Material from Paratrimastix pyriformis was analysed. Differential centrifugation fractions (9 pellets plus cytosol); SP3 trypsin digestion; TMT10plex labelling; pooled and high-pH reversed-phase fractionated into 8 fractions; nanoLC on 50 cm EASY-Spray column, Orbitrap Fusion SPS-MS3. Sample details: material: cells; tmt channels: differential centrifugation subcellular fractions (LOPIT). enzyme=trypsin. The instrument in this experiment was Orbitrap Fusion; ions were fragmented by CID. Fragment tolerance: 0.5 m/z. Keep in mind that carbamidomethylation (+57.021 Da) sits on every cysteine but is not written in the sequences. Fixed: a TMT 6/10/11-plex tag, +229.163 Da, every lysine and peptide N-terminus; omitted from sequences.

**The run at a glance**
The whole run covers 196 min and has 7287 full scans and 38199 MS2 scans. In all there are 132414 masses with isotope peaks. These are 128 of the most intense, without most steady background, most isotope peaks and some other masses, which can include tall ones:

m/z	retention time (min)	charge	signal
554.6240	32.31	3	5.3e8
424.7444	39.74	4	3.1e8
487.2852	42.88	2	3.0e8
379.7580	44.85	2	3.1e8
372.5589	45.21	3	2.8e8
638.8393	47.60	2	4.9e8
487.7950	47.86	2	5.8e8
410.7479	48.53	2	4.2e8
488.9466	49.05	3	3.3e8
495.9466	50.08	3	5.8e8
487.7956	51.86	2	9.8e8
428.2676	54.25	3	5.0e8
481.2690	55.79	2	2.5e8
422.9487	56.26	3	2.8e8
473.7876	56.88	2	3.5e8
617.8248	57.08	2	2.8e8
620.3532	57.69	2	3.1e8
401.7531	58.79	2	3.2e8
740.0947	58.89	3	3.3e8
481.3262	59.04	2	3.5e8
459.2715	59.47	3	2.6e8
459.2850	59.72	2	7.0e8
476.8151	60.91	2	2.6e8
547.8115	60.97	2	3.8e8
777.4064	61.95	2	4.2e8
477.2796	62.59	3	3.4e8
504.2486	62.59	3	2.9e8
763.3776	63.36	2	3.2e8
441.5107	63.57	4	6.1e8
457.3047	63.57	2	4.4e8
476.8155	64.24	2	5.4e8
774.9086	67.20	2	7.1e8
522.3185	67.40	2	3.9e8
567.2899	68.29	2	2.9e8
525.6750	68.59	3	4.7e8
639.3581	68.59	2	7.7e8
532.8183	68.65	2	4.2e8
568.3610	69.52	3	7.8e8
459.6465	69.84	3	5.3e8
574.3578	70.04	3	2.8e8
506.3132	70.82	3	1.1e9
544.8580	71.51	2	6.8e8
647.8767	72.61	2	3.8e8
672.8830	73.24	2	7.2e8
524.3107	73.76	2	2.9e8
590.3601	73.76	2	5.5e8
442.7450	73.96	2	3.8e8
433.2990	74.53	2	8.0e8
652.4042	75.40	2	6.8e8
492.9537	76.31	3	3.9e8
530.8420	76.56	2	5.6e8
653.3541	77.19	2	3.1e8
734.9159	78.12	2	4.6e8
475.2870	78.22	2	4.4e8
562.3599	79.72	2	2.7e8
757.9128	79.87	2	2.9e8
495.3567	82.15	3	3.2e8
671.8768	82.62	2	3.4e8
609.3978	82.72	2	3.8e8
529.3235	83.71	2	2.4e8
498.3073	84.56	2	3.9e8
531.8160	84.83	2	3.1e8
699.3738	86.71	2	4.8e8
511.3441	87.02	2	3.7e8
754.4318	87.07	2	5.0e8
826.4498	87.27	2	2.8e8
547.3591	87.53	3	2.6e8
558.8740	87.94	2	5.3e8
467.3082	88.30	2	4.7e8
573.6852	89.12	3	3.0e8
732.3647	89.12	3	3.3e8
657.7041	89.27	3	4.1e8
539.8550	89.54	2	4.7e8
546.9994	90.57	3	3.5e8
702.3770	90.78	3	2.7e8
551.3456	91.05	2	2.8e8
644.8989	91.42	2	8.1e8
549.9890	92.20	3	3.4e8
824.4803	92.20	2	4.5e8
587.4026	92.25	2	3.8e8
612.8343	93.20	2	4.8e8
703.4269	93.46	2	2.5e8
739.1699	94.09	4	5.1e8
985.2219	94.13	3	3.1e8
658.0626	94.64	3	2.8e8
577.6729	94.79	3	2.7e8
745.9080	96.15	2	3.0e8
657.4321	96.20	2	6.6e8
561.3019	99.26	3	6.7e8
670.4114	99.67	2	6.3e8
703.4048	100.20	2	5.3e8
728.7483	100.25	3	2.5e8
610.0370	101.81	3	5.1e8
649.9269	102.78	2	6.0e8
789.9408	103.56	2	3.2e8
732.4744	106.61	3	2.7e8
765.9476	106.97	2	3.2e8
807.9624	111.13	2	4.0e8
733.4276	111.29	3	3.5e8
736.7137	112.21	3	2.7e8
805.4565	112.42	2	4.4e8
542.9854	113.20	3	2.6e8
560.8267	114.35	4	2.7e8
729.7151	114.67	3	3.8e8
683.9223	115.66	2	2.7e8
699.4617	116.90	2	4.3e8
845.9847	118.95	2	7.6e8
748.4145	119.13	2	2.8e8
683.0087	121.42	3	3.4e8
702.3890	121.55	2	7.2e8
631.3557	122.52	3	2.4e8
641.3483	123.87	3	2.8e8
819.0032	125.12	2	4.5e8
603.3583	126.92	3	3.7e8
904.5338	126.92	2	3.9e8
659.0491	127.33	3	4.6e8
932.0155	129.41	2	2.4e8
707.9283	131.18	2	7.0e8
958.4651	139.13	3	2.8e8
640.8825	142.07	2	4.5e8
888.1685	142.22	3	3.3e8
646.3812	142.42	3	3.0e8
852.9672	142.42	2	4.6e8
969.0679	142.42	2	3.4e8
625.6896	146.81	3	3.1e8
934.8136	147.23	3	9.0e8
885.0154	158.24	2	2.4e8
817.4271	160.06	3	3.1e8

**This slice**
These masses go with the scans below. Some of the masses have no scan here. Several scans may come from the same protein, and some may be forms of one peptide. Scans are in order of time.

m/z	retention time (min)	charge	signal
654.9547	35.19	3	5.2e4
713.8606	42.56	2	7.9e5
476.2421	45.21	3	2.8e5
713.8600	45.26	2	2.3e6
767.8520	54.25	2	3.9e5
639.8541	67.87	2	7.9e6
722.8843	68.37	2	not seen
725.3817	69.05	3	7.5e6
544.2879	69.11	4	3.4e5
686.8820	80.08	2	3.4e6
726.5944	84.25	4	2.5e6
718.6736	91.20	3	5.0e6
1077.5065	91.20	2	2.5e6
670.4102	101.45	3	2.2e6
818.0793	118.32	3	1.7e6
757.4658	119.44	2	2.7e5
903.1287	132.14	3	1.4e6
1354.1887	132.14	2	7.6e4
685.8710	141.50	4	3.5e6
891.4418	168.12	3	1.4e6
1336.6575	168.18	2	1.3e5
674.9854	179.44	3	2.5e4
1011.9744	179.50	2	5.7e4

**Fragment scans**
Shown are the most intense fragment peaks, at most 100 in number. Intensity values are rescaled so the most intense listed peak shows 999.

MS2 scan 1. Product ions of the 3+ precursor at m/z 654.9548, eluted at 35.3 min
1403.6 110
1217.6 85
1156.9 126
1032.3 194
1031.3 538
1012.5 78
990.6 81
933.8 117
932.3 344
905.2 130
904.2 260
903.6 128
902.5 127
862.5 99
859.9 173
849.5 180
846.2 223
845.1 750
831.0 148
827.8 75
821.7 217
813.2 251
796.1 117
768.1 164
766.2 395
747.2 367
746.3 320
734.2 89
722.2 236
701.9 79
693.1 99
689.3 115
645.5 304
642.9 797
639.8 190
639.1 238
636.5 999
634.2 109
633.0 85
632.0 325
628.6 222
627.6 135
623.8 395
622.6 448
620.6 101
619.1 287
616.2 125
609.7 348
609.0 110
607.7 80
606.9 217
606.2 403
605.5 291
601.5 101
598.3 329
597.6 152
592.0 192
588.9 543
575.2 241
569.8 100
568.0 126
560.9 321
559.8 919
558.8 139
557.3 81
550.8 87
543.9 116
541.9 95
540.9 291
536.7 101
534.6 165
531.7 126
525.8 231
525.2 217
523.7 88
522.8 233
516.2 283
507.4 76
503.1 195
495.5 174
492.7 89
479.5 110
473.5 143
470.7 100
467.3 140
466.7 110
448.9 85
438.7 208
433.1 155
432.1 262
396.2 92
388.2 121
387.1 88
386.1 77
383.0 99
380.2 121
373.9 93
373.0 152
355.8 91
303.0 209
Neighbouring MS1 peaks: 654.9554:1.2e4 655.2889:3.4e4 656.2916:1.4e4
Marked peaks: y11^2 at 559.8; b9 at 1031.3; b15^2 at 766.2; b11^2 at 609.7; y9 at 932.3; y7 at 746.3; b9^2 or a4 at 516.2; y3 at 432.1; y2 at 303.0; y4 at 503.1; b9 iso1 at 1032.3; b16^2 at 831.0; y10^2 at 531.7; y6 at 689.3; y9^2 at 466.7; b9-H2O^2 at 507.4
Shortlist:
- AGGEDGEGEGEGEGAEQR | 0.99

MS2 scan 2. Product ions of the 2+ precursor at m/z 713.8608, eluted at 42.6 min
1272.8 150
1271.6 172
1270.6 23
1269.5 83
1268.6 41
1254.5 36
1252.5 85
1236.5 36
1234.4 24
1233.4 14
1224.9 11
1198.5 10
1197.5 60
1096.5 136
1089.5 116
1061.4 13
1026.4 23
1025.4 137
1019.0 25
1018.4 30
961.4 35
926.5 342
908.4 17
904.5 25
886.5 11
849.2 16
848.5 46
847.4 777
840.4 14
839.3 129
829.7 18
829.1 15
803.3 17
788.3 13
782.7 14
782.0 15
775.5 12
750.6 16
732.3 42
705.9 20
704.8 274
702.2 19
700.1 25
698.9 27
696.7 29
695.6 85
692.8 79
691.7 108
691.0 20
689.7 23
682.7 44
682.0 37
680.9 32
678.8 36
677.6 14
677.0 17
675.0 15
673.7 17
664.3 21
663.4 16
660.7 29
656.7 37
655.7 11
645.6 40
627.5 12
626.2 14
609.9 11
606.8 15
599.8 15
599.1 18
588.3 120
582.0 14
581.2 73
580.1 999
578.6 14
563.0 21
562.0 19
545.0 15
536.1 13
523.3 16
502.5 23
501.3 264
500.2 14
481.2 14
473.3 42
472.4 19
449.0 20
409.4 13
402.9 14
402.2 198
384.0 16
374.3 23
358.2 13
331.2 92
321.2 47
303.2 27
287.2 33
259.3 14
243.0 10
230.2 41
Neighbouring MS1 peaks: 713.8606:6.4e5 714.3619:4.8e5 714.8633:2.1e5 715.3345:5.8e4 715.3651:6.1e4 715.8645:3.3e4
Marked peaks: y6 at 580.1; b7 at 847.4; y10 at 926.5; prec-H2O^2 at 704.8; b3 at 501.3; b2 at 402.2; y11 at 1025.4; y12 at 1096.5; y9 at 839.3; b4 at 588.3; b11 at 1089.5; b1 at 331.2; b12 at 1252.5; y6 iso1 at 581.2; y2-NH3 at 321.2; b7 iso1 at 848.5; b6 at 732.3; a3 at 473.3; b9 at 961.4; b10 at 1018.4; a1 at 303.2; b8 at 904.5; a2 at 374.3; y11 iso1 at 1026.4; y9 iso1 at 840.4
Shortlist:
- TAVSGSN(deam)GGGAYR | 0.99

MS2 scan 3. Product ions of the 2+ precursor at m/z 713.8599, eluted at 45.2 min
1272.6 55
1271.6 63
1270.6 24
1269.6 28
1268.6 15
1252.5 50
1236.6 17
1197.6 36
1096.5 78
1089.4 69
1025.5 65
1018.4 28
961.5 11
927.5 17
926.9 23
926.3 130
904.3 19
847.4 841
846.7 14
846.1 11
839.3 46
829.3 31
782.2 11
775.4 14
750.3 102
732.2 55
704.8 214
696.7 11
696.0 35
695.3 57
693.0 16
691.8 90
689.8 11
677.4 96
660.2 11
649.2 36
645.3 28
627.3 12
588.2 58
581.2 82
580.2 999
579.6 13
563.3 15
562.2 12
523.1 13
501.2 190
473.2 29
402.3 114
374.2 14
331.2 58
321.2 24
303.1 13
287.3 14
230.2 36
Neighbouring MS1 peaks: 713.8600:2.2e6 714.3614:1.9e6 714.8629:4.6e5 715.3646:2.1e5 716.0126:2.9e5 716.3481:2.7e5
Same precursor as scan 2, but 3 min later. The peaks in common include scan 2's b10, b11, b12, y6, y9, y10, y11 and y12.
Marked peaks: y6 at 580.2; b7 at 847.4; prec-H2O^2 at 704.8; b3 at 501.2; y10 at 926.3; b2 at 402.3; y6 iso1 at 581.2; y12 at 1096.5; b11 at 1089.4; y11 at 1025.5; b1 at 331.2; b4 at 588.2; y7 at 695.3; b6 at 732.2; b12 at 1252.5; y9 at 839.3; b7-H2O at 829.3; a3 at 473.2; b5 at 645.3; b10 at 1018.4; y2-NH3 at 321.2; b9 at 961.5
Shortlist:
- TAVSGSN(deam)GGGAYR | 0.99

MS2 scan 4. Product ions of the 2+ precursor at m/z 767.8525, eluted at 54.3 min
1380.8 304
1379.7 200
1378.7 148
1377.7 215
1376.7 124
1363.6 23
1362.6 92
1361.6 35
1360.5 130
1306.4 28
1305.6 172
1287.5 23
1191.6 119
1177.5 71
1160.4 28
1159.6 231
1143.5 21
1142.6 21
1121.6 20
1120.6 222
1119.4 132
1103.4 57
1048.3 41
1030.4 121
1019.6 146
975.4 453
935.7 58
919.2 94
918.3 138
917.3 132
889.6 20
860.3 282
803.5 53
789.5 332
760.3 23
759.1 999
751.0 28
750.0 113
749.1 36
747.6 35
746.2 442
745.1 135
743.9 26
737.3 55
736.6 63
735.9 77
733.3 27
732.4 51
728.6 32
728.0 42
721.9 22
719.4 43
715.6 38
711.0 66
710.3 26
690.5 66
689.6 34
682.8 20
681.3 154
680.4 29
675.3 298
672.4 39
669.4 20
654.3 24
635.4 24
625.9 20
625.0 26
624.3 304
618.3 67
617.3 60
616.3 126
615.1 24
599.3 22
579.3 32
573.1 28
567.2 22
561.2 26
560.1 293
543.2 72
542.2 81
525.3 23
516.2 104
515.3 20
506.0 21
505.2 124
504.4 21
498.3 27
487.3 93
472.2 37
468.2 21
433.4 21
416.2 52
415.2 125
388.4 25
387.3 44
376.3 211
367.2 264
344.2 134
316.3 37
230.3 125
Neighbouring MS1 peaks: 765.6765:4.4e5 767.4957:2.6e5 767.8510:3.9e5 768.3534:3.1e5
Marked peaks: prec-H2O^2 at 759.1; b6 at 975.4; y5 at 675.3; y4 or y9^2 at 560.1; b5 at 860.3; y9 at 1119.4; b9 at 1360.5; b3 at 616.3; y3-NH3 at 415.2; y8-H2O at 1030.4; b2 at 487.3; y4-H2O at 542.2; b3 iso1 at 617.3; b7 at 1103.4; b9 iso1 at 1361.6
Shortlist:
- WAEEDDQQER | 0.99

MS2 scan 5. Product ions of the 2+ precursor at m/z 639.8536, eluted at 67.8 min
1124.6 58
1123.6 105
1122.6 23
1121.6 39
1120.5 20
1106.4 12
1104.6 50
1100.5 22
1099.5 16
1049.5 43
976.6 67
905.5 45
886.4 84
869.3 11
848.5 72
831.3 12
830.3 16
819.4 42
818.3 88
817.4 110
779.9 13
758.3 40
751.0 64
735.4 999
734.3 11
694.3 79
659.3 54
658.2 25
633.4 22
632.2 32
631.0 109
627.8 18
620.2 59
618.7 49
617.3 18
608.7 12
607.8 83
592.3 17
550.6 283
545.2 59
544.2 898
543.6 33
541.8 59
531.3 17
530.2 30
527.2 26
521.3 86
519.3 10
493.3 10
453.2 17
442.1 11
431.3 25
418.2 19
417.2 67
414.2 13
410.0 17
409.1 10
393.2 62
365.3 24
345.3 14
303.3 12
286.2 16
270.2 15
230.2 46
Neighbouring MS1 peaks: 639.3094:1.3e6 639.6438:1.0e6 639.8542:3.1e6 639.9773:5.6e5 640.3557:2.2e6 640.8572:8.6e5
Marked peaks: b4 at 735.4; y5 at 544.2; prec-H2O^2 at 631.0; b2 at 521.3; y8 at 886.4; b5 at 848.5; b7 at 976.6; b1 at 393.2; b3 at 620.2; y5 iso1 at 545.2; y6 at 659.3; b8 at 1104.6; b6 at 905.5; y7 at 758.3; y5-NH3 at 527.2; y4 at 431.3; a1 at 365.3
Shortlist:
- YQVDIGAQR | 0.99

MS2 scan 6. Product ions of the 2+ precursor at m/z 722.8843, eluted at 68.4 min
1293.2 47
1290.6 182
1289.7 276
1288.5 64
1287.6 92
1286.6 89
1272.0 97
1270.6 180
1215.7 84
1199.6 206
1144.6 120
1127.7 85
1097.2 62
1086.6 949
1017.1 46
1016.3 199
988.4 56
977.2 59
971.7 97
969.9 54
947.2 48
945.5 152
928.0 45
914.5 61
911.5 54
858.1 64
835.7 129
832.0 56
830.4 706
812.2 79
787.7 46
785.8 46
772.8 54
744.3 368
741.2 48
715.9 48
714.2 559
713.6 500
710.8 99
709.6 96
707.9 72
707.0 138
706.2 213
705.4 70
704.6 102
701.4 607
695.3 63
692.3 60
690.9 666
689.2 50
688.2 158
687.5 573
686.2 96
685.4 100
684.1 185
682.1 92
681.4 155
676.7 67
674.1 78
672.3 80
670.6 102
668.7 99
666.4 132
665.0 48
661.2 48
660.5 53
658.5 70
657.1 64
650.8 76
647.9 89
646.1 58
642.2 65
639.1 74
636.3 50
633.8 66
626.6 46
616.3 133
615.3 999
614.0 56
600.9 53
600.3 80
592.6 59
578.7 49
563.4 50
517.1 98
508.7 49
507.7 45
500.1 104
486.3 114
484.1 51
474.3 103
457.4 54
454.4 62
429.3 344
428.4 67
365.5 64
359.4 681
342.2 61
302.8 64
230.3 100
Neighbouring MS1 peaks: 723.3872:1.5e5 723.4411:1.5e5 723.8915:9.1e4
Marked peaks: b4 at 615.3; b9 at 1086.6; y8 at 830.4; y3 at 359.4; y7 at 701.4; prec-H2O^2 at 714.2; b5 at 744.3; b2 at 429.3; b10 at 1199.6; b11 at 1270.6; y9 at 945.5; b4 iso1 at 616.3; y11 at 1144.6; y4 at 474.3
Shortlist:
- AQADEGGLDIAR | 0.99

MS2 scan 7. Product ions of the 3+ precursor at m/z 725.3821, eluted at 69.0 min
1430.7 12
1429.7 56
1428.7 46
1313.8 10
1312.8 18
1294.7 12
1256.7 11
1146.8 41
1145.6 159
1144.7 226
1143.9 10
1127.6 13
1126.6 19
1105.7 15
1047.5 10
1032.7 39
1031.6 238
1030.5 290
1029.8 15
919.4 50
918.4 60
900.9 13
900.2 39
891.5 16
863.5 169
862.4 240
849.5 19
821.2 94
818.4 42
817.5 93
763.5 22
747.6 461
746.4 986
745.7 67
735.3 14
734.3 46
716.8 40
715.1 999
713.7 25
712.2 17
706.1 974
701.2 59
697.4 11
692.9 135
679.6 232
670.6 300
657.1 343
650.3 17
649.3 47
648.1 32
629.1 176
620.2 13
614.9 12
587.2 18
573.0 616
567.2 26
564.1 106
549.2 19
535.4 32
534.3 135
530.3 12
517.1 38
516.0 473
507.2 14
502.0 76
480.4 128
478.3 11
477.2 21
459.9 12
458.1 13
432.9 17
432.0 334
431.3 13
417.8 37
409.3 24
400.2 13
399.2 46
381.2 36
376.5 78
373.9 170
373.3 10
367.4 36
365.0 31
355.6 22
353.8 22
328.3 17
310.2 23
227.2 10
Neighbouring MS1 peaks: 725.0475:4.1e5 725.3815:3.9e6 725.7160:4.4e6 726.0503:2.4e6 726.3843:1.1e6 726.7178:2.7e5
Marked peaks: b11^2 at 715.1; y5 at 746.4; b11-H2O^2 at 706.1; y9^2 at 573.0; b7^2 at 516.0; y5 iso1 at 747.6; y11^2 at 657.1; b5^2 at 432.0; b10-H2O^2 at 670.6; b7 at 1030.5; b5 at 862.4; b7 iso1 at 1031.6; b10^2 at 679.6; y9 at 1144.7; b9^2 at 629.1; y5^2 at 373.9; b5 iso1 at 863.5; y9 iso1 at 1145.6; y3 at 534.3; b6^2 at 480.4; y9-H2O^2 or b8^2 at 564.1; b13^2 at 821.2; y6 at 817.5; y7 at 918.4; y4 at 649.3; b11 at 1428.7; b4 at 734.3; y6 iso1 at 818.4; b15^2 at 900.2; y3 iso1 at 535.4; y6^2 at 409.3; b12^2 at 763.5; y2 at 477.2; y4 iso1 at 650.3; b4 iso1 at 735.3
Shortlist:
- HYGFQPAPETAPDGTK | 0.99

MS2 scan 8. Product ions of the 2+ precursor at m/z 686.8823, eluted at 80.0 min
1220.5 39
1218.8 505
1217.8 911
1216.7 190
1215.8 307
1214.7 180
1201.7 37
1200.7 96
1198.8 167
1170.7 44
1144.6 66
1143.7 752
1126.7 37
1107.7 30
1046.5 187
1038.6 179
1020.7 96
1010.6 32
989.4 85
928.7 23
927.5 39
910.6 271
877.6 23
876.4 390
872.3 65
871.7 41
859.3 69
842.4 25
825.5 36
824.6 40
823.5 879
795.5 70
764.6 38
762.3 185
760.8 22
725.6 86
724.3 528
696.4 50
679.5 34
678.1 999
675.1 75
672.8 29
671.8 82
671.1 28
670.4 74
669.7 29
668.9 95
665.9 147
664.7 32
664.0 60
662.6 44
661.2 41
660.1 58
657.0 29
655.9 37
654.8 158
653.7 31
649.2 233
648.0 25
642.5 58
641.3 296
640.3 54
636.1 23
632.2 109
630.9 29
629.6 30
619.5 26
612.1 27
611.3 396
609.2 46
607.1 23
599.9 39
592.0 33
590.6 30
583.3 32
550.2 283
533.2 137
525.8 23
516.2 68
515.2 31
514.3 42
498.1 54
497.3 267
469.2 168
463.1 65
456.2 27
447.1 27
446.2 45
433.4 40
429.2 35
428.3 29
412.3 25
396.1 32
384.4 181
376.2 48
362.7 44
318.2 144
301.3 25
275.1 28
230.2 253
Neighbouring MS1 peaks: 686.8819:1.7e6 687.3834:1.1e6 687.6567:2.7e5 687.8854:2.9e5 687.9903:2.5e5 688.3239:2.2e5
Marked peaks: prec-H2O^2 at 678.1; b6 at 823.5; b5 at 724.3; b4 at 611.3; y7 at 876.4; y4 at 550.2; b7 at 910.6; b3 at 497.3; y5 at 649.2; y9 at 1046.5; y6 at 762.3; b8 at 1038.6; a3 at 469.2; y2-NH3 at 318.2; y4-NH3 at 533.2; y5-NH3 at 632.2; y8 at 989.4; a6 at 795.5; y7-NH3 at 859.3; y3 at 463.1; b3 iso1 at 498.1; a5 at 696.4; y3-NH3 at 446.2; b6 iso1 at 824.6; a4 at 583.3; b4 iso1 at 612.1; y7 iso1 at 877.6
Shortlist:
- PGLNLVSQCR | 0.99

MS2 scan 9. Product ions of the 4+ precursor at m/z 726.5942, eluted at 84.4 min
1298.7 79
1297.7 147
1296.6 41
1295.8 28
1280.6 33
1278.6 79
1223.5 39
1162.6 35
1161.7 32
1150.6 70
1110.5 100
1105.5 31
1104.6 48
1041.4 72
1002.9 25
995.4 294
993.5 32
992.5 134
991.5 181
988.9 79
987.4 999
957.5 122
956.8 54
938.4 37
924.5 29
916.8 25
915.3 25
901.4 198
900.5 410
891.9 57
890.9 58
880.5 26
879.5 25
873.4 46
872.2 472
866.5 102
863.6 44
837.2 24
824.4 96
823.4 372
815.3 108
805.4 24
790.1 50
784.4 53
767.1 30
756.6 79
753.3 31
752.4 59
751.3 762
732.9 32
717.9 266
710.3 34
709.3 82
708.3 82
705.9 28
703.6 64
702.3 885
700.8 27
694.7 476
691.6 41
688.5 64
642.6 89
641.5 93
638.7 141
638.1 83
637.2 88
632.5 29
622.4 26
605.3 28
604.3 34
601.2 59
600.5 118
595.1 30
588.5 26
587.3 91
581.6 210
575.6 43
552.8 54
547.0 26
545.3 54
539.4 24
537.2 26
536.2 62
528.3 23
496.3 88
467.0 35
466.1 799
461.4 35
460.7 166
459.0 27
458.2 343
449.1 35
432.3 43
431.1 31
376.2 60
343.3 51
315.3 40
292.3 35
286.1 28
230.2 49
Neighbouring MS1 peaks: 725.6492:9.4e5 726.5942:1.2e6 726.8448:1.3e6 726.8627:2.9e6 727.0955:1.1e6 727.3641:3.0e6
Marked peaks: y16^3 at 694.7; y12^2 at 872.2; y13^2 at 900.5; b5 or y11^2 at 823.4; b7 at 991.5; y14^3 at 638.7; b7^2 at 496.3; y3 at 637.2; y4 or b4 at 708.3; y2 at 536.2; y1 at 376.2; b3 at 545.3; b8 at 1104.6; b2 at 432.3; y8 at 1280.6; b9 at 1161.7; b8 iso1 at 1105.5; y2 iso1 at 537.2; b5-H2O at 805.4
Shortlist:
- DSLYDPALGPIDHHDCCATCK | 0.99

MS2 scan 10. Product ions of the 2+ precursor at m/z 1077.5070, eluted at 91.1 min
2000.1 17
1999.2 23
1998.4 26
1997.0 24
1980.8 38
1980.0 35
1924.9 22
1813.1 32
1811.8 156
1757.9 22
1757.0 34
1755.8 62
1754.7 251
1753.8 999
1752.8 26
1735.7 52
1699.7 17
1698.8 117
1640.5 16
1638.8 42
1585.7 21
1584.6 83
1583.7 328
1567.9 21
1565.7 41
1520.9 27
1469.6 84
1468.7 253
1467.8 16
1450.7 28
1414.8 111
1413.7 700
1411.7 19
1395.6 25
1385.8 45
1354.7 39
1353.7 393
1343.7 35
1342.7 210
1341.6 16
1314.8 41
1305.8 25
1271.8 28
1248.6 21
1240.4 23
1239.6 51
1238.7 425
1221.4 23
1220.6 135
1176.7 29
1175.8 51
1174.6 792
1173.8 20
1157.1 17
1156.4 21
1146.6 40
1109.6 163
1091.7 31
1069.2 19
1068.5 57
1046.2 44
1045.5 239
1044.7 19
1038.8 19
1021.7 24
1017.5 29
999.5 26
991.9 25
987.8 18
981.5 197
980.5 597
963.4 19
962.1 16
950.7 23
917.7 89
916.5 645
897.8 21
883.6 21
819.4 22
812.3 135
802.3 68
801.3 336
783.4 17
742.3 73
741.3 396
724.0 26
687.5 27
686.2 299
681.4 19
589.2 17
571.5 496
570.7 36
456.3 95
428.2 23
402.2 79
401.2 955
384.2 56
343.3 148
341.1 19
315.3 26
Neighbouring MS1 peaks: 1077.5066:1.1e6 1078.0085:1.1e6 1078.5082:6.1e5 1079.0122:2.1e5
Marked peaks: b15 at 1753.8; y3 at 401.2; b8 at 1174.6; b11 at 1413.7; b6 at 916.5; y10 at 980.5; b3 at 571.5; y12 at 1238.7; y7 at 741.3; y13 at 1353.7; b5 at 801.3; y15 at 1583.7; b4 at 686.2; y14 at 1468.7; b15 iso1 at 1754.7; b7 at 1045.5; b10 at 1342.7; y10 iso1 at 981.5; y11 at 1109.6; y17 at 1811.8; b1 at 343.3; y12-H2O at 1220.6; y8 at 812.3; y16 at 1698.8; b11 iso1 at 1414.8; b2 at 456.3; y14 iso1 at 1469.6; y15 iso1 at 1584.6; y3 iso1 at 402.2; y7 iso1 at 742.3; b5 iso1 at 802.3; y3-NH3 at 384.2; y12 iso1 at 1239.6; b8 iso1 at 1175.8; a11 at 1385.8; b14 at 1638.8; y15-H2O at 1565.7; a8 at 1146.6; y13 iso1 at 1354.7; b10 iso1 at 1343.7; b17 at 1980.0; y11-H2O at 1091.7; a7 at 1017.5; y14-H2O at 1450.7; b9 at 1271.8; a1 at 315.3; b11-H2O at 1395.6; y12-H2O iso1 at 1221.4; y9 at 883.6; b13 at 1567.9; y16 iso1 at 1699.7
Shortlist:
- ILDDDDEEPAAPGADPER | 0.99

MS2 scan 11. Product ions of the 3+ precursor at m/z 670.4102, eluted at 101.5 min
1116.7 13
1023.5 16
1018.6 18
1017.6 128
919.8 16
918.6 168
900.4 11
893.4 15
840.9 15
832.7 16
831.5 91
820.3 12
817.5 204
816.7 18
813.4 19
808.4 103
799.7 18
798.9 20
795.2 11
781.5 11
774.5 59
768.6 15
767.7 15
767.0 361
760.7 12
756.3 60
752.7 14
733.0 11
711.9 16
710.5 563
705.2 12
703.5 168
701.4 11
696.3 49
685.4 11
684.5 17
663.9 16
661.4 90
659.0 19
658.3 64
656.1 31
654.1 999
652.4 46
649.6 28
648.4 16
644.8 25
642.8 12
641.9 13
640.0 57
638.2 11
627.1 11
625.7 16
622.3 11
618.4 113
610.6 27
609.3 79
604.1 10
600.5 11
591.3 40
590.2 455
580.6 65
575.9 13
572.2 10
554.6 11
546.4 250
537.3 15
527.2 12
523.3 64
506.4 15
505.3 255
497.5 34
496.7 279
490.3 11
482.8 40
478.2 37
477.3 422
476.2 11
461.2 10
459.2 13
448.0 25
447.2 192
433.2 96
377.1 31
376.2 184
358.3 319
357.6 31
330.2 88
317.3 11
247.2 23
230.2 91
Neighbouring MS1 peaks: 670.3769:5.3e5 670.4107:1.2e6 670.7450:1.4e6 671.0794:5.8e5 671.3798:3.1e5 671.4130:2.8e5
Marked peaks: b11^2 at 654.1; b12^2 at 710.5; b9^2 at 590.2; y2 at 477.3; b13^2 at 767.0; y1-H2O at 358.3; b7^2 at 496.7; b8^2 at 546.4; b14^2 at 817.5; b6^2 at 447.2; y1 at 376.2; y7 at 918.6; y4 at 703.5; y8 at 1017.6; b10^2 at 618.4; b14-H2O^2 at 808.4; y6 at 831.5; b10-H2O^2 at 609.3; b5 at 756.3; y5 at 774.5; y2 iso1 at 478.2; y1 iso1 at 377.1; b11-H2O^2 at 644.8; y8 iso1 at 1018.6; y6 iso1 at 832.7
Shortlist:
- GLIQDHVVSGALLTK | 0.99

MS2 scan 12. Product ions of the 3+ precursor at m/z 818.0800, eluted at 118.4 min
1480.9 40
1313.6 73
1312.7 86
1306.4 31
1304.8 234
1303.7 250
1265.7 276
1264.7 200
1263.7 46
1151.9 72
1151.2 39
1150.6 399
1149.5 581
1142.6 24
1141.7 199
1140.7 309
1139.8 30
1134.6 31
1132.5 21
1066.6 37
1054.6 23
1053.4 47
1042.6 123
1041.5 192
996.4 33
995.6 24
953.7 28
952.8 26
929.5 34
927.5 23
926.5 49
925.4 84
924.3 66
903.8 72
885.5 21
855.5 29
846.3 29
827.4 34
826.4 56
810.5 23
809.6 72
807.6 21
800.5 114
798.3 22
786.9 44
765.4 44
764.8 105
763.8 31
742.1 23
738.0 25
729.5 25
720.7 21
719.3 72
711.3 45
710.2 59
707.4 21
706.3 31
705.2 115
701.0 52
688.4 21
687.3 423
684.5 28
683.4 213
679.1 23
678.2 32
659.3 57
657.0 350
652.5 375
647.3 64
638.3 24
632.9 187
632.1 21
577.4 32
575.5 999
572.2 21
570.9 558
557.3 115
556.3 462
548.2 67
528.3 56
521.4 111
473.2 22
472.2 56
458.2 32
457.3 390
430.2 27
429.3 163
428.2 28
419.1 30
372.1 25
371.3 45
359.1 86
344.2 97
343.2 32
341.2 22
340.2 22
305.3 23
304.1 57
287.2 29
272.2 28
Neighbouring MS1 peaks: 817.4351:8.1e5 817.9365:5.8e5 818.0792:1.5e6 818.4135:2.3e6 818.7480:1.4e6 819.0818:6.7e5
Marked peaks: y10^2 at 575.5; y10 at 1149.5; b9^2 at 570.9; y10 iso1 at 1150.6; b10^2 at 652.5; y11^2 at 657.0; b9 at 1140.7; b10 at 1303.7; b10 iso1 at 1304.8; b9 iso1 at 1141.7; b8 at 1041.5; b8 iso1 at 1042.6; b8^2 at 521.4; b13^2 at 764.8; b1 at 359.1; y11 at 1312.7; y11 iso1 at 1313.6; y4 at 548.2; y7 at 924.3; y5 at 647.3; y2 at 304.1; b2 at 472.2; y13^2 at 763.8; y3 at 419.1; b6 at 855.5; y8 at 995.6; b2 iso1 at 473.2
Shortlist:
- Q(deam)LVINGADVYPGANYVEDER | 0.65
- QLVIN(deam)GADVYPGANYVEDER | 0.35
The site of the modification is ambiguous.

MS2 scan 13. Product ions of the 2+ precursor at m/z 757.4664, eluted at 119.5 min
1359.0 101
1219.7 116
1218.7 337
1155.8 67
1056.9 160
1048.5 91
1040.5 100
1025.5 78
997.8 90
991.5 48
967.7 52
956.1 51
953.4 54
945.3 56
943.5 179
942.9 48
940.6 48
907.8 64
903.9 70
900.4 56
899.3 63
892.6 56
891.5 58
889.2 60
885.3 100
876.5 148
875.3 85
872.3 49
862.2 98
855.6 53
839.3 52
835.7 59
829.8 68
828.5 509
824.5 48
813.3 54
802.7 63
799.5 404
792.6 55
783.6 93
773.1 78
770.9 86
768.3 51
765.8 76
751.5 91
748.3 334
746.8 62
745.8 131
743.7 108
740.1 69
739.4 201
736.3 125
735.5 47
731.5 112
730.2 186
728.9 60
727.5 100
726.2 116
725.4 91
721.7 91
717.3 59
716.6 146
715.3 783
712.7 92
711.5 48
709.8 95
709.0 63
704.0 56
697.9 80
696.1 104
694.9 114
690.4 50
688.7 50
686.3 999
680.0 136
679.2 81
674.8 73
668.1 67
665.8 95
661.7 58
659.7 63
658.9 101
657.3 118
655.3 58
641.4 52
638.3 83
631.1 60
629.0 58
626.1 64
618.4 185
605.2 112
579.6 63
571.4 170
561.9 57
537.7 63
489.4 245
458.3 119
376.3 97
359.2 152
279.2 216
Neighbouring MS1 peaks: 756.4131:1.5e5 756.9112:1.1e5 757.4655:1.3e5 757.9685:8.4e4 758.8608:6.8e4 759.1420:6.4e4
Marked peaks: b4 at 686.3; y4 at 715.3; y5 at 828.5; b5 at 799.5; prec-H2O^2 at 748.3; y2 at 489.4; y3 at 618.4; y6 at 943.5; b3 at 571.4; b1 at 359.2; b2 at 458.3; y1 at 376.3; b7 at 1025.5; y8 at 1155.8
Shortlist:
- EVLDIPELK | 0.99

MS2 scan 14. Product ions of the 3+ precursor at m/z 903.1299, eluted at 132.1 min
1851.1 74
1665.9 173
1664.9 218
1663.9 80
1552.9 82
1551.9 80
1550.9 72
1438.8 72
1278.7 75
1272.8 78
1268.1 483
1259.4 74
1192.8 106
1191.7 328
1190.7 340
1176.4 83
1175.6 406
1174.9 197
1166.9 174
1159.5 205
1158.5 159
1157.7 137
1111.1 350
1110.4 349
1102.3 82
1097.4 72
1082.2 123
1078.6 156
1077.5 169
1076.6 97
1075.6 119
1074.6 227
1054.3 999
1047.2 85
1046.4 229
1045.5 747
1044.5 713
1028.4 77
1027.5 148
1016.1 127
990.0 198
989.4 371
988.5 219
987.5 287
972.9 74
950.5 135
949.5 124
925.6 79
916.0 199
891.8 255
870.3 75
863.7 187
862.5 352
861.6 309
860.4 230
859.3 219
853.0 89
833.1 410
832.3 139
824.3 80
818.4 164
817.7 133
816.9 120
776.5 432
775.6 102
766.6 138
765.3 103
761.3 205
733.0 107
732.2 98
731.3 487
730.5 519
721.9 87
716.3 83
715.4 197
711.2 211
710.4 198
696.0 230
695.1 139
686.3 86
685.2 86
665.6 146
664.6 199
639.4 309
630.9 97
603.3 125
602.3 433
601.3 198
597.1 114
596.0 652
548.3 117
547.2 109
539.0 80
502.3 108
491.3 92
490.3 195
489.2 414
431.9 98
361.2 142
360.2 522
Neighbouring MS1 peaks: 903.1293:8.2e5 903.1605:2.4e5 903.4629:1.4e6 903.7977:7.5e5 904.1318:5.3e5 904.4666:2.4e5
Marked peaks: y18^2 at 1054.3; y9 at 1044.5; b9^2 at 596.0; y3 at 360.2; y6 at 731.3; y5 at 602.3; y4 at 489.2; b16^2 at 989.4; b6 at 862.5; b18^2 at 1110.4; b9 at 1190.7; b10^2 at 639.4; y8 at 987.5; y8 iso1 at 988.5; y7 at 859.3; b15-H2O^2 at 916.0; b4 at 601.3; b11-H2O^2 at 710.4; b19^2 at 1174.9; b5 at 715.4; b8 at 1077.5; y3 iso1 at 361.2; b13^2 at 832.3; y10 at 1157.7; y5 iso1 at 603.3; b7 at 949.5; b3 at 502.3; y6 iso1 at 732.2; b5 iso1 at 716.3; b12 iso1 at 1551.9; b13 at 1663.9; b12 at 1550.9
Shortlist:
- GSQVNFSQISCLLGQQELEGQR | 0.99

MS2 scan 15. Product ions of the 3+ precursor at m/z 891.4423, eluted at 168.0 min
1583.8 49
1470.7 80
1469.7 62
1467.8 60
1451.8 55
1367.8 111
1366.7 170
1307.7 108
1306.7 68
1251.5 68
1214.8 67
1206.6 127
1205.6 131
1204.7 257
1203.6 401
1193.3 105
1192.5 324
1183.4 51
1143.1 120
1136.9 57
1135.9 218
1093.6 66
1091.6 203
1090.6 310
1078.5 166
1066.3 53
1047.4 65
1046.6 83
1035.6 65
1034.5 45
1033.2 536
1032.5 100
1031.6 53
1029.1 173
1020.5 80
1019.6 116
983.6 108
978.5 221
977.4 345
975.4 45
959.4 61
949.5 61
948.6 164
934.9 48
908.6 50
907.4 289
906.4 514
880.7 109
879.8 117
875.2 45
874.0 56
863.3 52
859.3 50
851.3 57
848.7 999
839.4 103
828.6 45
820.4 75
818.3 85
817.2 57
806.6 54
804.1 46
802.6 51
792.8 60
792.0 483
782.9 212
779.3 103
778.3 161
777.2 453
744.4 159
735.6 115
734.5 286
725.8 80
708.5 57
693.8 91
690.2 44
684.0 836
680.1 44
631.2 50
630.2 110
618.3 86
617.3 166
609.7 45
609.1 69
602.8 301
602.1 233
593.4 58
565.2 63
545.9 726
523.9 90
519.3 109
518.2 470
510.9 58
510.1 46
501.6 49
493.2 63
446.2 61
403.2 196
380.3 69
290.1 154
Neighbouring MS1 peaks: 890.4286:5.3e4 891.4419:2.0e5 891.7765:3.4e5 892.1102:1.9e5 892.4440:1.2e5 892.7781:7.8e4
Marked peaks: b13^2 at 848.7; b10^2 at 684.0; y9^2 or b8^2 at 545.9; y7 at 906.4; y13^2 or b12^2 at 792.0; y4 at 518.2; y6 at 777.2; b9 at 1203.6; y8 at 977.4; b19^2 at 1192.5; b8 or y9 at 1090.6; y10^2 or b9^2 at 602.8; y7 iso1 at 907.4; b11^2 at 734.5; b9 iso1 at 1204.7; y8 iso1 at 978.5; b18^2 at 1135.9; b12-H2O^2 or y13-H2O^2 at 782.9; y3 at 403.2; b10 at 1366.7; y5 at 617.3; y18^2 or b17^2 at 1078.5; b15^2 at 948.6; y6 iso1 at 778.3; b5 at 744.4; y2 at 290.1; b7 or b16-H2O^2 at 1019.6; b10 iso1 at 1367.8; y4 iso1 at 519.3; b13-H2O^2 at 839.4; y5 iso1 at 618.3; y14-H2O^2 at 818.3; y11 at 1306.7; y12 at 1469.7; y8-H2O at 959.4; b11 at 1467.8
Shortlist:
- TEGINFQALYTDLAECVDLDR | 0.99

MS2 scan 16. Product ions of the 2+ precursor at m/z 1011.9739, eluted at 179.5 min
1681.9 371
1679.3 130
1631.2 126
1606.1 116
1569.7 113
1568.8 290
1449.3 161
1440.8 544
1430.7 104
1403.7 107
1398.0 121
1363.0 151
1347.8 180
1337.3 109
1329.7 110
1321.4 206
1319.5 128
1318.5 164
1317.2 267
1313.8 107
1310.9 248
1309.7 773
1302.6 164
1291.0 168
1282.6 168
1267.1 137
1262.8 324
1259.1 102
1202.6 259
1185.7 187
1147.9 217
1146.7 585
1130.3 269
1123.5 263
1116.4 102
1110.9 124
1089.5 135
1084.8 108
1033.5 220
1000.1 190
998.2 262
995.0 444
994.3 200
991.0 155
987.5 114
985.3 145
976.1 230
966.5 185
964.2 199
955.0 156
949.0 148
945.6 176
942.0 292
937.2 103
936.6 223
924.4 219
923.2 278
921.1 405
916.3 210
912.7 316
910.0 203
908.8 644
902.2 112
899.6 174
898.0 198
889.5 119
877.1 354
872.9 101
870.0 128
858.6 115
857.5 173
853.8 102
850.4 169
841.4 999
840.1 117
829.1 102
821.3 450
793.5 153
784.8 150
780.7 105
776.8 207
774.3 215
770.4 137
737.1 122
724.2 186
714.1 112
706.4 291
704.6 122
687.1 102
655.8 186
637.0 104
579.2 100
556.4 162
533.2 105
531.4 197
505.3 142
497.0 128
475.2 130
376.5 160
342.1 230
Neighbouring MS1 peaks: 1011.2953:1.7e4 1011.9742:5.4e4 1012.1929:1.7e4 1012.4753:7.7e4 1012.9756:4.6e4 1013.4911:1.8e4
Marked peaks: b9 at 1309.7; b8 at 1146.7; b10 at 1440.8; b5 at 821.3; b12 at 1681.9; b4 at 706.4; b11 at 1568.8; y9 at 1202.6; y2 at 342.1; b7 at 1033.5; a5 at 793.5; b11 iso1 at 1569.7; y11 at 1430.7
Shortlist:
- DTFLDPDLYMQLCY | 0.99

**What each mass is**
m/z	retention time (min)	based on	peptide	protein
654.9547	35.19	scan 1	AGGEDGEGEGEGEGAEQR	DNA-directed RNA polymerase subunit (A0ABQ8UK52)
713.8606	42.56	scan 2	TAVSGSN(deam)GGGAYR	DNA-directed RNA polymerase subunit (A0ABQ8UK52)
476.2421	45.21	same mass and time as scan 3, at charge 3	TAVSGSN(deam)GGGAYR	DNA-directed RNA polymerase subunit (A0ABQ8UK52)
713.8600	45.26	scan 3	TAVSGSN(deam)GGGAYR	DNA-directed RNA polymerase subunit (A0ABQ8UK52)
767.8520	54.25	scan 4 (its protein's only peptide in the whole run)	WAEEDDQQER	Sentrin-specific protease 2 (A0ABQ8U8B2) (rests on one peptide)
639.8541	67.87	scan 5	YQVDIGAQR	DNA-directed RNA polymerase subunit (A0ABQ8UK52)
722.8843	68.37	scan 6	AQADEGGLDIAR	DNA-directed RNA polymerase subunit (A0ABQ8UK52)
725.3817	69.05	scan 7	HYGFQPAPETAPDGTK	DNA-directed RNA polymerase subunit (A0ABQ8UK52)
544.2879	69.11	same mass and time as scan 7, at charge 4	HYGFQPAPETAPDGTK	DNA-directed RNA polymerase subunit (A0ABQ8UK52)
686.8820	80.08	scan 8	PGLNLVSQCR	DNA-directed RNA polymerase subunit (A0ABQ8UK52)
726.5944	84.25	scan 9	DSLYDPALGPIDHHDCCATCK	DNA-directed RNA polymerase subunit (A0ABQ8UK52)
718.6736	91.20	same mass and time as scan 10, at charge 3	ILDDDDEEPAAPGADPER	DNA-directed RNA polymerase subunit (A0ABQ8UK52)
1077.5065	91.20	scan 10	ILDDDDEEPAAPGADPER	DNA-directed RNA polymerase subunit (A0ABQ8UK52)
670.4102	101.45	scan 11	GLIQDHVVSGALLTK	DNA-directed RNA polymerase subunit (A0ABQ8UK52)
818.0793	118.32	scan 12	Q(deam)LVINGADVYPGANYVEDER (site uncertain)	DNA-directed RNA polymerase subunit (A0ABQ8UK52)
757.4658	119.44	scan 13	EVLDIPELK	DNA-directed RNA polymerase subunit (A0ABQ8UK52)
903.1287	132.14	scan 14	GSQVNFSQISCLLGQQELEGQR	DNA-directed RNA polymerase subunit (A0ABQ8UK52)
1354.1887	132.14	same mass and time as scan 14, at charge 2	GSQVNFSQISCLLGQQELEGQR	DNA-directed RNA polymerase subunit (A0ABQ8UK52)
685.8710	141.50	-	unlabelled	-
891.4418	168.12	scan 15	TEGINFQALYTDLAECVDLDR	DNA-directed RNA polymerase subunit (A0ABQ8UK52)
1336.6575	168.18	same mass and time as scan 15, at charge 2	TEGINFQALYTDLAECVDLDR	DNA-directed RNA polymerase subunit (A0ABQ8UK52)
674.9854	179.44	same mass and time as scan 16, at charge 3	DTFLDPDLYMQLCY	DNA-directed RNA polymerase subunit (A0ABQ8UK52)
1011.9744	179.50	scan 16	DTFLDPDLYMQLCY	DNA-directed RNA polymerase subunit (A0ABQ8UK52)

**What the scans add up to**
- Scans 1, 2, 3, 5, 6, 7, 8, 9, 10, 11, 12, 13, 14, 15 and 16: 14 peptides of DNA-directed RNA polymerase subunit (PAPYR_4329, A0ABQ8UK52). These scans cover residues 40-60, 129-137, 325-342, 352-367, 613-632, 765-779, 781-794, 839-848, 944-955, 1028-1049, 1386-1398, 1466-1483, 1679-1687 and 1727-1747 of its 1959 residues.